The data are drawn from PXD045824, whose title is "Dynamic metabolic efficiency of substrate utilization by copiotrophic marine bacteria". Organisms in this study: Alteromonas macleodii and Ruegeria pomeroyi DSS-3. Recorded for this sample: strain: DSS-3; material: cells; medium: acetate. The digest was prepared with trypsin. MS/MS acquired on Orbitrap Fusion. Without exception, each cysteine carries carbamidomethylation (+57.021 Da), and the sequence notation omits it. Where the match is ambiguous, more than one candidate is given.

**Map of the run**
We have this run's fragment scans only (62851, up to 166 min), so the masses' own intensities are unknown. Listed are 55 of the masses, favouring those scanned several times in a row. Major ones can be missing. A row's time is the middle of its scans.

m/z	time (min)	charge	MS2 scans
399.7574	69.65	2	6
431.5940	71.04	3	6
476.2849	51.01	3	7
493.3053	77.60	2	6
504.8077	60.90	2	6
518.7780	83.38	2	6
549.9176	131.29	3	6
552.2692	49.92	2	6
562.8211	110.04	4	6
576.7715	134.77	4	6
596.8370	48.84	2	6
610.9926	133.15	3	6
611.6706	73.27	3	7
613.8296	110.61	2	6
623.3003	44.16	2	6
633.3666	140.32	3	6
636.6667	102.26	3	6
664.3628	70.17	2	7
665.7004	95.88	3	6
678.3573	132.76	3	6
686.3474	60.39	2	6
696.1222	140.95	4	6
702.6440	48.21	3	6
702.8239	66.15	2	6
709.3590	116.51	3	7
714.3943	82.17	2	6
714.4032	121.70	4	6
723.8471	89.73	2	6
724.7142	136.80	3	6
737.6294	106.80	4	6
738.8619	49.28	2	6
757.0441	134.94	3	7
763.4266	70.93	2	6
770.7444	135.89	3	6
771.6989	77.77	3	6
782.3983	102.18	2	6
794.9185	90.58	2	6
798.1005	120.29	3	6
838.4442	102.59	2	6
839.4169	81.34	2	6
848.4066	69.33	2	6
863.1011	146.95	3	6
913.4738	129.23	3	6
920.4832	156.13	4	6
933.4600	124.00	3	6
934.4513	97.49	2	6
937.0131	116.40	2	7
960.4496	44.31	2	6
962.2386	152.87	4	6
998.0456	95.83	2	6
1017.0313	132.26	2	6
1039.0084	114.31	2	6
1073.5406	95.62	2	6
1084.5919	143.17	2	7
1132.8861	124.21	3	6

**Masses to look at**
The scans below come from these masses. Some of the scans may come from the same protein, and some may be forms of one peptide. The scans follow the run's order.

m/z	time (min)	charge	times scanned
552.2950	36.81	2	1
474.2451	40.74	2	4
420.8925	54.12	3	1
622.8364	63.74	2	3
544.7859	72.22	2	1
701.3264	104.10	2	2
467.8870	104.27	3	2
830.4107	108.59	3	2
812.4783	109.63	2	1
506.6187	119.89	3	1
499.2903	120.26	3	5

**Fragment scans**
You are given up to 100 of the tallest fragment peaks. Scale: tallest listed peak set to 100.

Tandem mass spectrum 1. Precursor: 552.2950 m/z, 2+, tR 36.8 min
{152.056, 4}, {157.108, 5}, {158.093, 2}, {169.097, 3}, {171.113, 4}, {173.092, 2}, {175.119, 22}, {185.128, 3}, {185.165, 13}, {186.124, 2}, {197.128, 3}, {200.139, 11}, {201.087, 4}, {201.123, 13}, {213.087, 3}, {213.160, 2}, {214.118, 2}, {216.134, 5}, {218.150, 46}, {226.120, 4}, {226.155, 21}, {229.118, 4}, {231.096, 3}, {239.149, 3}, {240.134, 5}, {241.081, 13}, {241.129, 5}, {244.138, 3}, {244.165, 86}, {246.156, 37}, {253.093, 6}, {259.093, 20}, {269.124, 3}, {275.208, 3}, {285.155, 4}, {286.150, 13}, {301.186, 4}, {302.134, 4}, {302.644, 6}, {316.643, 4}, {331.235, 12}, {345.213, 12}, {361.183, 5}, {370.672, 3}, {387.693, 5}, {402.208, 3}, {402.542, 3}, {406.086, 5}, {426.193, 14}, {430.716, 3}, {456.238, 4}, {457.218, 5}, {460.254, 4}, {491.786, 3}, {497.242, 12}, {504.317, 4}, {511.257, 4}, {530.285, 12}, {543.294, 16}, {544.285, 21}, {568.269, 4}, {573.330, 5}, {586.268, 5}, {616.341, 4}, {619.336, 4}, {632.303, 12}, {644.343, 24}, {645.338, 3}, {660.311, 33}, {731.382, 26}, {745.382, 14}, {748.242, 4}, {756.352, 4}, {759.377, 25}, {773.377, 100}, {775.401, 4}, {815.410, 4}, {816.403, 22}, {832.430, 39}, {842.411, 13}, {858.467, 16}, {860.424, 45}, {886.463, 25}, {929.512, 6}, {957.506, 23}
Identified fragments:
- 244.165: y2
- 345.213: y3
- 286.150: b2
- 497.242: b5
- 660.311: b6
- 759.377: b7
- 860.424: b8
- 430.716: b8^2
- 226.155: y2-18
- 269.124: b2-17
- 842.411: b8-18
- 731.382: a7
- 832.430: a8
- 543.294: precursor-18^2
Likeliest peptide: REPGGYVTPK
Conf.: high

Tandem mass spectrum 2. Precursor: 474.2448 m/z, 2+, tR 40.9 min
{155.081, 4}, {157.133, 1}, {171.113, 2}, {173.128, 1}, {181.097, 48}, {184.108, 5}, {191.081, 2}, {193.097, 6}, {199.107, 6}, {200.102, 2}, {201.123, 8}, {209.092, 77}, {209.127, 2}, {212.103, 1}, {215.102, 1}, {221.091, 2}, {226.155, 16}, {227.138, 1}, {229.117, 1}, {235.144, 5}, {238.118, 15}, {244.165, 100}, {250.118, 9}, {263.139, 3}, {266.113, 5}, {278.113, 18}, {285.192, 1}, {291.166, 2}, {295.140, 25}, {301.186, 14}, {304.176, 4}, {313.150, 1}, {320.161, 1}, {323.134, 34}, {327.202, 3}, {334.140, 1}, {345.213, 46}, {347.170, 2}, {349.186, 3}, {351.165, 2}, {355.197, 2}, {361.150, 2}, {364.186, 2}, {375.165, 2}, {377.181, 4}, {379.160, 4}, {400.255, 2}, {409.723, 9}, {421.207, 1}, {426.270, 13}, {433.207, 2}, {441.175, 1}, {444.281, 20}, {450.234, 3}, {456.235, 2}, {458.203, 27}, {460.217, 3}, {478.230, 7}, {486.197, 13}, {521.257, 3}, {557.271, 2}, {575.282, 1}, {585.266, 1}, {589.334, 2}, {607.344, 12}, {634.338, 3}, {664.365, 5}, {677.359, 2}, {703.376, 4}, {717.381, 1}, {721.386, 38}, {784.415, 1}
Identified fragments:
- 244.165: y2
- 345.213: y3
- 444.281: y4
- 607.344: y5
- 304.176: y5^2
- 664.365: y6
- 721.386: y7
- 409.723: y8^2
- 226.155: y2-18
- 227.138: y2-17
- 327.202: y3-18
- 426.270: y4-18
- 589.334: y5-18
- 703.376: y7-18
- 209.092: b2-18
- 266.113: b3-18
- 323.134: b4-18
- 486.197: b5-18
- 585.266: b6-18
- 199.107: a2
- 155.081: PG internal
- 173.128: VT-28 internal
- 193.097: GY-28 internal
- 201.123: VT internal
- 212.103: PGG internal
- 221.091: GY internal
- 235.144: YV-28 internal
- 263.139: YV internal
- 278.113: GGY internal
- 320.161: GYV internal
- 364.186: YVT internal
- 375.165: PGGY internal
- 377.181: GGYV internal
- 421.207: GYVT internal
- 575.282: PGGYVT internal
Likeliest peptide: EPGGYVTPK
Conf.: high

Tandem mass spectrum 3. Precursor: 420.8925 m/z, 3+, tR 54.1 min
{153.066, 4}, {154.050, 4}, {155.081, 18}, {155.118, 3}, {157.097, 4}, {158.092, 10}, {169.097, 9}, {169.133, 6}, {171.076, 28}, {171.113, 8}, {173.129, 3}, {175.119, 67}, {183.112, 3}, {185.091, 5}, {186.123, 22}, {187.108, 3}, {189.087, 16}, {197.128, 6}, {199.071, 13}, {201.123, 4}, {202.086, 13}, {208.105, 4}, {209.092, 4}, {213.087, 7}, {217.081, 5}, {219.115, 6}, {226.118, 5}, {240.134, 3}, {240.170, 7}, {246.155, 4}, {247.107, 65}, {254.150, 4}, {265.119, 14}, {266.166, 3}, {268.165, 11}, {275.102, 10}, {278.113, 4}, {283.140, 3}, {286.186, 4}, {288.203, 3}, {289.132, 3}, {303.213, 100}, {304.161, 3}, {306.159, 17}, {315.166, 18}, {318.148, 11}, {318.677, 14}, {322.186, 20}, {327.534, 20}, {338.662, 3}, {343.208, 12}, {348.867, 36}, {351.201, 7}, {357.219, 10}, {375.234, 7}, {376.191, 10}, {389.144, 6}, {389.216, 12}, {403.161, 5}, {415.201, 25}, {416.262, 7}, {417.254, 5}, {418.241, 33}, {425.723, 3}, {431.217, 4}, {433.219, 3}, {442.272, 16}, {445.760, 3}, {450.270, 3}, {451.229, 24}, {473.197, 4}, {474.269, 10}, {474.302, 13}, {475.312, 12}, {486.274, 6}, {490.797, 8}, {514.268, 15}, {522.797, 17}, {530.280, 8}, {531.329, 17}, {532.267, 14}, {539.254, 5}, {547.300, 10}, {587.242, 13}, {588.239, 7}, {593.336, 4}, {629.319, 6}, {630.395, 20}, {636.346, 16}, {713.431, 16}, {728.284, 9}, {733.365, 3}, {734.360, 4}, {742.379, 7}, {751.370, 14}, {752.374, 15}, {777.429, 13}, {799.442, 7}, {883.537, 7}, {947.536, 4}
Identified fragments:
- 175.119: y1
- 303.213: y2
- 418.241: y3
- 531.329: y4
- 266.166: y4^2
- 630.395: y5
- 777.429: y6
- 389.216: y6^2
- 445.760: y7^2
- 947.536: y8
- 474.269: y8^2
- 522.797: y9^2
- 348.867: y9^3
- 217.081: b2
- 158.092: y1-17
- 286.186: y2-17
- 713.431: y6-64
- 357.219: y6-64^2
- 883.537: y8-64
- 442.272: y8-64^2
- 490.797: y9-64^2
- 199.071: b2-18
- 189.087: a2
- 268.165: PGI internal
- 318.148: GIM[+15.9949] internal
- 415.201: PGIM[+15.9949] internal
- 514.268: PGIM[+15.9949]V internal
Likeliest peptide: ESPGIM[+15.9949]VIDKR
Conf.: high

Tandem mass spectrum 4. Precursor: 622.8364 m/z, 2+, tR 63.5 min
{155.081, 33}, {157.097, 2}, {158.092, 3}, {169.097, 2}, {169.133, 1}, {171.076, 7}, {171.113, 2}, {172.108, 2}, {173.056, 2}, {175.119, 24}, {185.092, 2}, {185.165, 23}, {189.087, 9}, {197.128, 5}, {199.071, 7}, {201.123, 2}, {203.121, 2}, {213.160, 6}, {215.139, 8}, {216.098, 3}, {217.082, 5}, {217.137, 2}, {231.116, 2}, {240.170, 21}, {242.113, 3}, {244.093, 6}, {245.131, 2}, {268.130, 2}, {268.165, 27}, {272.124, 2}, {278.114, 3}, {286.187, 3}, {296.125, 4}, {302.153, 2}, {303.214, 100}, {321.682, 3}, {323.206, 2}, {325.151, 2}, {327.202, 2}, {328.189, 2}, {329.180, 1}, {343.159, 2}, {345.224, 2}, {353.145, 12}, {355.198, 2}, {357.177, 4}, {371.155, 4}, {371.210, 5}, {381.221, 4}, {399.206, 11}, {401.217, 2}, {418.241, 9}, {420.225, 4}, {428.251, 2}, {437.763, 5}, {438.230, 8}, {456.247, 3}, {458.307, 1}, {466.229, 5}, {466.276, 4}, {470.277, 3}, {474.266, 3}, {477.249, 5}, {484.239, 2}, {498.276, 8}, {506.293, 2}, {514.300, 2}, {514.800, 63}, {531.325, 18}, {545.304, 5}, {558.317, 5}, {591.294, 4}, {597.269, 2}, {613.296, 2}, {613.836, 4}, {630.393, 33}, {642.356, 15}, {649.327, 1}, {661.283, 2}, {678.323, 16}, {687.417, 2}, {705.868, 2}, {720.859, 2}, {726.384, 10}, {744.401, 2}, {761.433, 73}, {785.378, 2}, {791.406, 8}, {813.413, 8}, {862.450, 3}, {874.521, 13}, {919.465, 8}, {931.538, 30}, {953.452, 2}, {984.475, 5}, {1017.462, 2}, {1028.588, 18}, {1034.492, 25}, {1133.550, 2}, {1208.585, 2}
Against scan 3, the neutral mass is about 16.00 Da lighter. Shared peaks include scan 3's b2, y1, y2, y3, y4 and y5. Shifted by that mass, divided by the ion's charge: scan 3's y6 to 761.433, y6^2 to 381.221, y7^2 to 437.763, y8 to 931.538, y8^2 to 466.276.
Identified fragments:
- 175.119: y1
- 303.214: y2
- 418.241: y3
- 531.325: y4
- 630.393: y5
- 761.433: y6
- 381.221: y6^2
- 874.521: y7
- 437.763: y7^2
- 931.538: y8
- 466.276: y8^2
- 1028.588: y9
- 514.800: y9^2
- 558.317: y10^2
- 217.082: b2
- 371.155: b4
- 484.239: b5
- 158.092: y1-17
- 286.187: y2-17
- 401.217: y3-17
- 514.300: y4-17
- 744.401: y6-17
- 199.071: b2-18
- 296.125: b3-18
- 353.145: b4-18
- 466.229: b5-18
- 597.269: b6-18
- 189.087: a2
- 343.159: a4
- 613.836: precursor-18^2
- 155.081: PG internal
- 157.097: SP-28 internal
- 171.113: GI internal
- 185.092: SP internal
- 203.121: MV-28 internal
- 217.137: IM-28 internal
- 231.116: MV internal
- 242.113: SPG internal
- 245.131: IM internal
- 268.165: PGI internal
- 302.153: GIM internal
- 355.198: SPGI internal
- 399.206: PGIM internal
- 498.276: PGIMV internal
Likeliest peptide: ESPGIMVIDKR
Conf.: high
Apparently also in the isolation window: LVDGAISNGCLK (2+, m/z 623.83): b2 213.160, b3 328.189, y3 420.225, b5 456.247, y4 477.249, y5 591.294, y6 678.323, y7 791.406, y8 862.450, y9 919.465, y10 1034.492

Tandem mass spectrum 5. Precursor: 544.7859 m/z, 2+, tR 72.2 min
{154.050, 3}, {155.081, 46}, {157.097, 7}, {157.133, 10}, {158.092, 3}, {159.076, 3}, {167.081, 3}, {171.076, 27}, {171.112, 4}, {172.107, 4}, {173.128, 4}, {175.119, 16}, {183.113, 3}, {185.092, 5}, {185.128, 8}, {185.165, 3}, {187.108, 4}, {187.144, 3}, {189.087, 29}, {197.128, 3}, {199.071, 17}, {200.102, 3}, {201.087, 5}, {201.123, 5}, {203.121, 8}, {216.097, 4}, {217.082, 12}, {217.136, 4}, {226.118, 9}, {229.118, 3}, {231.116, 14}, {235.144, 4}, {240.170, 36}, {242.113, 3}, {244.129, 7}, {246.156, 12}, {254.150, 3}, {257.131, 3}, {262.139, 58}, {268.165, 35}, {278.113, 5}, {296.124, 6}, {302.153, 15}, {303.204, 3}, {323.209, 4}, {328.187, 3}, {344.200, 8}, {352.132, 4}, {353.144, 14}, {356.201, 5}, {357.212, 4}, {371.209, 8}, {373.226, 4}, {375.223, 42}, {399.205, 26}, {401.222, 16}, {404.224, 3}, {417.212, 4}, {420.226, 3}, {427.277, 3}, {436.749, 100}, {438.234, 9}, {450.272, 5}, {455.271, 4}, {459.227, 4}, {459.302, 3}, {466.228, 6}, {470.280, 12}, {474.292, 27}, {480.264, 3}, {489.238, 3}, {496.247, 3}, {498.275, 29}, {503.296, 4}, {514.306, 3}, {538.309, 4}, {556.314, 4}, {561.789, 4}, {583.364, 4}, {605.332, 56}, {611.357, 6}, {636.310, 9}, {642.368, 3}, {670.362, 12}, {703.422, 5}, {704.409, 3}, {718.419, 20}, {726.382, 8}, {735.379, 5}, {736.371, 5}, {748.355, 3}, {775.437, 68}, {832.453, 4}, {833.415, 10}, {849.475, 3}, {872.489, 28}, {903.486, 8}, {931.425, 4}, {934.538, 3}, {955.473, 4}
Against scan 4, the neutral mass is about 156.10 Da lighter. The peaks in common include scan 4's b2. Shifted by that mass: scan 4's y3 to 262.139 (y2 here), y4 to 375.223 (y3 here), y5 to 474.292 (y4 here), y6 to 605.332 (y5 here), y7 to 718.419 (y6 here).
Identified fragments:
- 262.139: y2
- 375.223: y3
- 474.292: y4
- 605.332: y5
- 718.419: y6
- 775.437: y7
- 872.489: y8
- 436.749: y8^2
- 480.264: y9^2
- 217.082: b2
- 244.129: y2-18
- 357.212: y3-18
- 199.071: b2-18
- 296.124: b3-18
- 353.144: b4-18
- 466.228: b5-18
- 189.087: a2
- 155.081: PG internal
- 157.097: SP-28 internal
- 167.081: SP-18 internal
- 171.112: GI internal
- 185.092: SP internal
- 201.123: ID-28 internal
- 203.121: MV-28 internal
- 229.118: ID internal
- 231.116: MV internal
- 242.113: SPG internal
- 268.165: PGI internal
- 302.153: GIM internal
- 328.187: VID internal
- 344.200: IMV internal
- 399.205: PGIM internal
- 401.222: GIMV internal
- 459.227: MVID internal
- 498.275: PGIMV internal
- 611.357: PGIMVI internal
Likeliest peptide: ESPGIMVIDK
Conf.: high
Apparently also in the isolation window: ALAESLVASAR (2+, m/z 544.31): y1 175.119, b2 185.128, y2 246.156, y4 404.224, y5 503.296, y8 832.453, y9 903.486

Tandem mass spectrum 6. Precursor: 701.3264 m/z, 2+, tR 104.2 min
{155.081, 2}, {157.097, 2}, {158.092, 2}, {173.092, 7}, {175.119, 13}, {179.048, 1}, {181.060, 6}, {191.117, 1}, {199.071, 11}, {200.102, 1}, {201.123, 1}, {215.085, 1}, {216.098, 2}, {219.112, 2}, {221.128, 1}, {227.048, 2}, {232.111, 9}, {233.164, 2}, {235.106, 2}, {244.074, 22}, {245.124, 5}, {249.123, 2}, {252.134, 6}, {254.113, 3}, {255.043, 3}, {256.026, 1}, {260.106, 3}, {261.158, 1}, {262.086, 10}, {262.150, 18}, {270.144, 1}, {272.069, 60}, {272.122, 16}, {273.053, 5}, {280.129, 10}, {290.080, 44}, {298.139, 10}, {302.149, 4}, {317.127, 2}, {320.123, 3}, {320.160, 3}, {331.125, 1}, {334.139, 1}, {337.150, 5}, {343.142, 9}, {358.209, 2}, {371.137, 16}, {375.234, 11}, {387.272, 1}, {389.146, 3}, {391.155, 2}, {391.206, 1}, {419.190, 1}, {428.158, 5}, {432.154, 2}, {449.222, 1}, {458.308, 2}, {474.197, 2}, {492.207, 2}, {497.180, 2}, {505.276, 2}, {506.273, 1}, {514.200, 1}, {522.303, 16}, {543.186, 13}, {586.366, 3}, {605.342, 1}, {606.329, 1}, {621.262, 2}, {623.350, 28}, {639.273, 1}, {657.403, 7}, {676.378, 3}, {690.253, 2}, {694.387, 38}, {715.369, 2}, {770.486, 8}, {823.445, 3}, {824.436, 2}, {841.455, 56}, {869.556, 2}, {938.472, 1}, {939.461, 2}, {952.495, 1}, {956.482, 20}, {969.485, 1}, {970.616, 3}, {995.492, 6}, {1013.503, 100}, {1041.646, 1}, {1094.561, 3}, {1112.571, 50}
Identified fragments:
- 175.119: y1
- 262.150: y2
- 375.234: y3
- 522.303: y4
- 623.350: y5
- 694.387: y6
- 841.455: y7
- 956.482: y8
- 1013.503: y9
- 1112.571: y10
- 290.080: b2
- 389.146: b3
- 158.092: y1-17
- 245.124: y2-17
- 358.209: y3-17
- 505.276: y4-17
- 605.342: y5-18
- 606.329: y5-17
- 676.378: y6-18
- 823.445: y7-18
- 824.436: y7-17
- 938.472: y8-18
- 939.461: y8-17
- 995.492: y9-18
- 1094.561: y10-18
- 272.069: b2-18
- 371.137: b3-18
- 428.158: b4-18
- 543.186: b5-18
- 690.253: b6-18
- 262.086: a2
- 155.081: AT-18 internal
- 157.097: VG internal
- 173.092: AT internal
- 191.117: FA-28 internal
- 201.123: IS internal
- 219.112: FA internal
- 221.128: TF-28 internal
- 232.111: CV-28 internal
- 233.164: FI-28 internal
- 249.123: TF internal
- 260.106: CV internal
- 261.158: FI internal
- 272.122: VGD internal
- 302.149: FAT-18 internal
- 317.127: CVG internal
- 320.123: GDF internal
- 320.160: FAT internal
- 334.139: DFA internal
- 419.190: VGDF internal
- 432.154: CVGD internal
Likeliest peptide: ECVGDFATFISR
Conf.: high
Apparently also in the isolation window: TNDEAGDGTTTATVLAQAIVR (3+, m/z 702.02): b2 216.098, b3 331.125, y3 387.272, y4 458.308, y5 586.366, y6 657.403, y7 770.486, y8 869.556, y10 1041.646

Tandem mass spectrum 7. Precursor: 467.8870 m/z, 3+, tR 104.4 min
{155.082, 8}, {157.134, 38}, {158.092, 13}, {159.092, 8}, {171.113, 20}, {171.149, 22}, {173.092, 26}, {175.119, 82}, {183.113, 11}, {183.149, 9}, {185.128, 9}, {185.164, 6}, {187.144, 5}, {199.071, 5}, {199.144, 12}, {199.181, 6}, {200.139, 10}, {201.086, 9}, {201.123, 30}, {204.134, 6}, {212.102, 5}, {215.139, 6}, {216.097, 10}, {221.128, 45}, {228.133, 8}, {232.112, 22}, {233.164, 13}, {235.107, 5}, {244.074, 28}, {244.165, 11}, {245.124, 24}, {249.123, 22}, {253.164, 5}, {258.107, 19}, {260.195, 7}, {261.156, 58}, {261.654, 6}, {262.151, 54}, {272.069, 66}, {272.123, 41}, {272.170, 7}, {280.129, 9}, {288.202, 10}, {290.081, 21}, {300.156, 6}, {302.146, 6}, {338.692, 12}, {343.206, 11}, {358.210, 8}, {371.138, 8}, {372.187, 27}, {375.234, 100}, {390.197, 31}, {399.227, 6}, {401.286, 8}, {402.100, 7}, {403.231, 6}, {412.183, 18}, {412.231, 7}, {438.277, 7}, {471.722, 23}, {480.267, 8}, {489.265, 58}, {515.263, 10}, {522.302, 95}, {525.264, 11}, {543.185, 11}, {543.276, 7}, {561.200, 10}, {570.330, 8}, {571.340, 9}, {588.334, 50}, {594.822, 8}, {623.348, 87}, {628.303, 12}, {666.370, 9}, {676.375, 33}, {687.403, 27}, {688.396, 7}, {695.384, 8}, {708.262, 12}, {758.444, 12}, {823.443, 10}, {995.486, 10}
Same neutral mass as scan 6, at another charge and at about the same time. The peaks in common include scan 6's b2, y1, y2, y3, y4 and y5.
Identified fragments:
- 175.119: y1
- 262.151: y2
- 375.234: y3
- 522.302: y4
- 261.654: y4^2
- 623.348: y5
- 290.081: b2
- 561.200: b5
- 708.262: b6
- 158.092: y1-17
- 245.124: y2-17
- 358.210: y3-17
- 676.375: y6-18
- 338.692: y6-18^2
- 823.443: y7-18
- 412.231: y7-18^2
- 995.486: y9-18
- 628.303: y11-17^2
- 272.069: b2-18
- 371.138: b3-18
- 543.185: b5-18
- 183.113: IS-18 internal
- 201.123: IS internal
- 221.128: TF-28 internal
- 249.123: TF internal
- 272.123: VGD internal
Likeliest peptide: ECVGDFATFISR
Conf.: high
Apparently also in the isolation window: TAAEGLVAVVVEGGK (3+, m/z 467.27): b2 173.092, y2 204.134, y3 261.156, y4 390.197, y5 489.265, b6 543.276, y6 588.334, y7 687.403, y8 758.444

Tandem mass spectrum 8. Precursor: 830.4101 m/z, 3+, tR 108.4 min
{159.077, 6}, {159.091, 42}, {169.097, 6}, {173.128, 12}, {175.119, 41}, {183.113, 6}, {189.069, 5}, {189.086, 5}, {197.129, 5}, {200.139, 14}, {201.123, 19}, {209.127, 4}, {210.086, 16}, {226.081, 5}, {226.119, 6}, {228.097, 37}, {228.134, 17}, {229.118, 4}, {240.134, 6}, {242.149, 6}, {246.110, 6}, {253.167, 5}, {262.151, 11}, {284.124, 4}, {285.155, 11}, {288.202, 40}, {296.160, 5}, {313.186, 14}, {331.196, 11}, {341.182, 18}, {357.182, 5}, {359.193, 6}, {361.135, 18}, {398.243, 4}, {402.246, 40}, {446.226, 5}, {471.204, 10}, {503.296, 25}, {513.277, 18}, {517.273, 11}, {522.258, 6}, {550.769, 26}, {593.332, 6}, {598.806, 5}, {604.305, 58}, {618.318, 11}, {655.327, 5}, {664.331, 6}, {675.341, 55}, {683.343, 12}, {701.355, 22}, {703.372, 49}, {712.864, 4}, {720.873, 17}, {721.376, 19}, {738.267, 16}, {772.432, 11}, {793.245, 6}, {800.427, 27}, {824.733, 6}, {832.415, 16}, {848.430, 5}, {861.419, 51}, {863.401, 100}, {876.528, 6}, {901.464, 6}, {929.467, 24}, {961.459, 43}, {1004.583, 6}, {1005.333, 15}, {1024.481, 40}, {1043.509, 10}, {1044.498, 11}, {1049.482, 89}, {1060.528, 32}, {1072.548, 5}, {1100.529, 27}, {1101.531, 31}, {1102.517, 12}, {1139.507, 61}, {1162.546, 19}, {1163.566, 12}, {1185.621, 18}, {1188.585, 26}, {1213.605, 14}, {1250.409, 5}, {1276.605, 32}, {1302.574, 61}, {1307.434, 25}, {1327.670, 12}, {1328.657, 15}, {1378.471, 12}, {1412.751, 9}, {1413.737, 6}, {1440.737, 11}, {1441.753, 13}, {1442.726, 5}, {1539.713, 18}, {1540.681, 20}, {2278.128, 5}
Identified fragments:
- 175.119: y1
- 288.202: y2
- 402.246: y3
- 517.273: y4
- 604.305: y5
- 703.372: y6
- 863.401: y7
- 1049.482: y8
- 1276.605: y10
- 1188.585: y20^2
- 513.277: b4
- 701.355: b6
- 800.427: b7
- 929.467: b8
- 1043.509: b9
- 522.258: b9^2
- 1100.529: b10
- 550.769: b10^2
- 1213.605: b11
- 1327.670: b12
- 664.331: b12^2
- 1440.737: b13
- 720.873: b13^2
- 1044.498: b18^2
- 253.167: b2-17
- 683.343: b6-18
- 598.806: b11-17^2
- 655.327: b12-18^2
- 772.432: a7
- 1185.621: a11
- 1412.751: a13
- 824.733: precursor-17^3
- 173.128: TV-28 internal
- 183.113: TV-18 internal
- 189.086: ST internal
- 200.139: LN-28 internal
- 201.123: TV internal
- 228.134: LN internal
- 229.118: VE internal
- 285.155: NGL internal
- 159.091: imm(W)
- 721.376: b13^2 isotope
- 1101.531: b10 isotope
Likeliest peptide: IRQDSTVENGLNLWCVSDNLR
Conf.: high

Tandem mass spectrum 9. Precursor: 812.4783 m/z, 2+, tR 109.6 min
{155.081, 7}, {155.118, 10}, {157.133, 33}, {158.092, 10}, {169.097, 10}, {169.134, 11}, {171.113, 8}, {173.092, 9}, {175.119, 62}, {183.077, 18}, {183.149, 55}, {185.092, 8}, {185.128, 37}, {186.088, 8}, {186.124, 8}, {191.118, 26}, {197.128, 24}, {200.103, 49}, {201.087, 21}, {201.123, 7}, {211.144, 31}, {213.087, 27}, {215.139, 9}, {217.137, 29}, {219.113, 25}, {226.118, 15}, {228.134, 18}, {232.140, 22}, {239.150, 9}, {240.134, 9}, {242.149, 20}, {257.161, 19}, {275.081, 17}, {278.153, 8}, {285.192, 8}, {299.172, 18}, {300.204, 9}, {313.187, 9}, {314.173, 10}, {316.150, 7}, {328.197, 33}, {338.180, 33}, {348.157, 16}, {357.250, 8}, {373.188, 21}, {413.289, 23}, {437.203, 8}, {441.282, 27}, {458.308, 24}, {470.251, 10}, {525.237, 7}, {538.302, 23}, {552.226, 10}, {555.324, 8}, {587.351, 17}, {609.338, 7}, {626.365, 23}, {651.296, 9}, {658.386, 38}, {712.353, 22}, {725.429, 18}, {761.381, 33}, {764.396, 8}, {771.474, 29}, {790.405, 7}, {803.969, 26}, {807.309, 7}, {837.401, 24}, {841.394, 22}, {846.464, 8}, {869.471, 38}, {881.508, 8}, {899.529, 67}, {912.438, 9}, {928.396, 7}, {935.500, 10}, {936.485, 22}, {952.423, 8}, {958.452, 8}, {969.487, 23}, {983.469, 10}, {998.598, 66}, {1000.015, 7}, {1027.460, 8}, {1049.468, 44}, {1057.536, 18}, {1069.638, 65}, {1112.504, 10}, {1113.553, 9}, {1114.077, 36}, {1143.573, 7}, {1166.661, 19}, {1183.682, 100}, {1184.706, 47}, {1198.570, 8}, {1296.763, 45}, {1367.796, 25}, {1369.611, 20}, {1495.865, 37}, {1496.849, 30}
Identified fragments:
- 175.119: y1
- 232.140: y2
- 458.308: y4
- 587.351: y5
- 658.386: y6
- 771.474: y7
- 899.529: y8
- 998.598: y9
- 1069.638: y10
- 1183.682: y11
- 1296.763: y12
- 1367.796: y13
- 1495.865: y15
- 186.124: b2
- 257.161: b3
- 328.197: b4
- 441.282: b5
- 555.324: b6
- 626.365: b7
- 725.429: b8
- 1166.661: b12
- 158.092: y1-17
- 169.097: b2-17
- 239.150: b3-18
- 240.134: b3-17
- 538.302: b6-17
- 609.338: b7-17
- 300.204: a4
- 413.289: a5
- 803.969: precursor-17^2
- 157.133: AL-28 internal
- 171.113: AV internal
- 173.092: AE-28 internal
- 183.077: AE-18 internal
- 185.128: AL internal
- 186.088: NA internal
- 200.103: GAA internal
- 201.087: AE internal
- 228.134: LN internal
- 242.149: QI internal
- 299.172: ALN internal
- 313.187: QIA internal
- 314.173: IAE internal
Likeliest peptide: KGAALNAVQIAELLGR
Conf.: high

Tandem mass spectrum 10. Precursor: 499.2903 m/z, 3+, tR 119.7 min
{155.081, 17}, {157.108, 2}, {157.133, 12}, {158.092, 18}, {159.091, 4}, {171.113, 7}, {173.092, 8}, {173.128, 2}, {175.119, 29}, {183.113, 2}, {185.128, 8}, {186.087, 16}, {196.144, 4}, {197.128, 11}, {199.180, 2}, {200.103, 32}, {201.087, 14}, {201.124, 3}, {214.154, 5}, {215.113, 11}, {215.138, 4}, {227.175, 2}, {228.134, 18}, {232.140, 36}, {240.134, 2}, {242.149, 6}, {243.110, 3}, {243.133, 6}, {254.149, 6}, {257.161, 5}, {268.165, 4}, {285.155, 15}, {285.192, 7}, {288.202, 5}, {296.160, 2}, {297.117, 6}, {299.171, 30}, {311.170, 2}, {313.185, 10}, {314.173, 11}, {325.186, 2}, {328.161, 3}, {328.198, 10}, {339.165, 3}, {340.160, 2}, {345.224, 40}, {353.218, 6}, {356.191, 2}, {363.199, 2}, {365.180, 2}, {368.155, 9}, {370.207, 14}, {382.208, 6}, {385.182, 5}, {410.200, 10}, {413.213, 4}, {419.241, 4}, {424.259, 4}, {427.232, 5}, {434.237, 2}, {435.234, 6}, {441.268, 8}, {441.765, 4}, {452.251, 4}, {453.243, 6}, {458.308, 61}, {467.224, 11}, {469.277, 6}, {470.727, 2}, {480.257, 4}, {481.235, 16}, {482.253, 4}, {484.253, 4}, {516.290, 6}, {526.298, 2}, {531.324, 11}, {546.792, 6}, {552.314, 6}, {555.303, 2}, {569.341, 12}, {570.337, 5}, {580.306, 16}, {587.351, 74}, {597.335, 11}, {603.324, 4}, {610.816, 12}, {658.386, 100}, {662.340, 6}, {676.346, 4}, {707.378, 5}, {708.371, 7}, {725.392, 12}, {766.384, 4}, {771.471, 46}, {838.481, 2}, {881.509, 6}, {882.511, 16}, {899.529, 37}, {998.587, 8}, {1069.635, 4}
Compared with scan 9, this peptide measures about 128.09 Da lighter. The peaks in common include that scan's y1, y2, y4, y5, y6, y7, y8 and y10. Shifted by that mass: that scan's b4 to 200.103 (b3 here), b5 to 313.185 (b4 here), b6 to 427.232 (b5 here), b8 to 597.335 (b7 here).
Identified fragments:
- 175.119: y1
- 232.140: y2
- 345.224: y3
- 458.308: y4
- 587.351: y5
- 658.386: y6
- 771.471: y7
- 899.529: y8
- 1069.635: y10
- 200.103: b3
- 313.185: b4
- 427.232: b5
- 597.335: b7
- 725.392: b8
- 838.481: b9
- 157.108: y1-18
- 158.092: y1-17
- 215.113: y2-17
- 328.198: y3-17
- 569.341: y5-18
- 882.511: y8-17
- 410.200: b5-17
- 480.257: b6-18
- 481.235: b6-17
- 580.306: b7-17
- 707.378: b8-18
- 708.371: b8-17
- 285.192: a4
- 157.133: AL-28 internal
- 173.092: AE-28 internal
- 185.128: AL internal
- 186.087: NA internal
- 199.180: LL-28 internal
- 201.087: AE internal
- 214.154: QI-28 internal
- 215.138: EL-28 internal
- 227.175: LL internal
- 228.134: LN internal
- 242.149: QI internal
- 243.133: EL internal
- 296.160: IAE-18 internal
- 299.171: ALN internal
- 314.173: IAE internal
- 370.207: AALN internal
- 413.213: NAVQ internal
Likeliest peptide: GAALNAVQIAELLGR
Conf.: high
Apparently also in the isolation window: GLNAQWTDGGLLYSPPFR (4+, m/z 498.75): b2 171.113, b3 285.155, b4 356.191, y3 419.241, b5 484.253, y4 516.290, y5 603.324, y6 766.384

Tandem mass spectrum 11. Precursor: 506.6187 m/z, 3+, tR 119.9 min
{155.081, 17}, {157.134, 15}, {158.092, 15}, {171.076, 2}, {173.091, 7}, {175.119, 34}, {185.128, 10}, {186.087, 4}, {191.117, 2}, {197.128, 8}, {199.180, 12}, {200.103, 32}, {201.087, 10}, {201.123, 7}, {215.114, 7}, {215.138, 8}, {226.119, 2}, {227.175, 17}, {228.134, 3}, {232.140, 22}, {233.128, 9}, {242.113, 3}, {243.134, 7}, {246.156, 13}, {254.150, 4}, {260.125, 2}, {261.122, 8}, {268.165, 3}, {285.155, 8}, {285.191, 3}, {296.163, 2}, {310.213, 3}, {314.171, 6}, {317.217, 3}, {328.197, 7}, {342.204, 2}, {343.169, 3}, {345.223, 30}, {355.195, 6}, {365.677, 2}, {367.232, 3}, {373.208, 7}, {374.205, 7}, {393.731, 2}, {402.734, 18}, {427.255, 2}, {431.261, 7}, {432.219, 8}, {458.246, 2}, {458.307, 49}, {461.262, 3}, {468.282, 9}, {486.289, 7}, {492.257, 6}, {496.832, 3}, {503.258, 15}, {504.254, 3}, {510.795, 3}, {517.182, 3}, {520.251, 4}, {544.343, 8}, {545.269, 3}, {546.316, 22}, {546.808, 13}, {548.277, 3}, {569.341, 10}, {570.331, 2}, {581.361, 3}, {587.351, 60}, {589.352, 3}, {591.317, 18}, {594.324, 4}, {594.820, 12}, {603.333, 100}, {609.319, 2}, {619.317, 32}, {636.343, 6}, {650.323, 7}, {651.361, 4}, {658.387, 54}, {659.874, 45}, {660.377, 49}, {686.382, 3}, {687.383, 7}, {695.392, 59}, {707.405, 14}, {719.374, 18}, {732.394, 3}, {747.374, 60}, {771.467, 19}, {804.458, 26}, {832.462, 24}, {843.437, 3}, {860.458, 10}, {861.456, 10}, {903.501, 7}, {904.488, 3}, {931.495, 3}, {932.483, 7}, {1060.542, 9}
Identified fragments: none made
Likeliest peptide: unknown

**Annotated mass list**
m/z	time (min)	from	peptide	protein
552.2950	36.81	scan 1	REPGGYVTPK	asd
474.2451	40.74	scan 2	EPGGYVTPK	asd
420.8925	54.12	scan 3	ESPGIM[+15.9949]VIDKR	asd
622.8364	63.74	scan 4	ESPGIMVIDKR	asd
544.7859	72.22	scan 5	ESPGIMVIDK	asd
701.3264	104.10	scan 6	ECVGDFATFISR	asd
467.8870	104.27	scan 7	ECVGDFATFISR	asd
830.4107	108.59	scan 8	IRQDSTVENGLNLWCVSDNLR	asd
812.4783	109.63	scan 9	KGAALNAVQIAELLGR	asd
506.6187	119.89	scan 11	not assigned	-
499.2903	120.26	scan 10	GAALNAVQIAELLGR	asd

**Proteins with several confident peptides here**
- Scans 1, 2, 3, 4, 5, 6, 7, 8, 9 and 10: 8 peptides of Aspartate-semialdehyde dehydrogenase (asd, Q5LM52). These scans cover residues 266-334 of its 340 residues.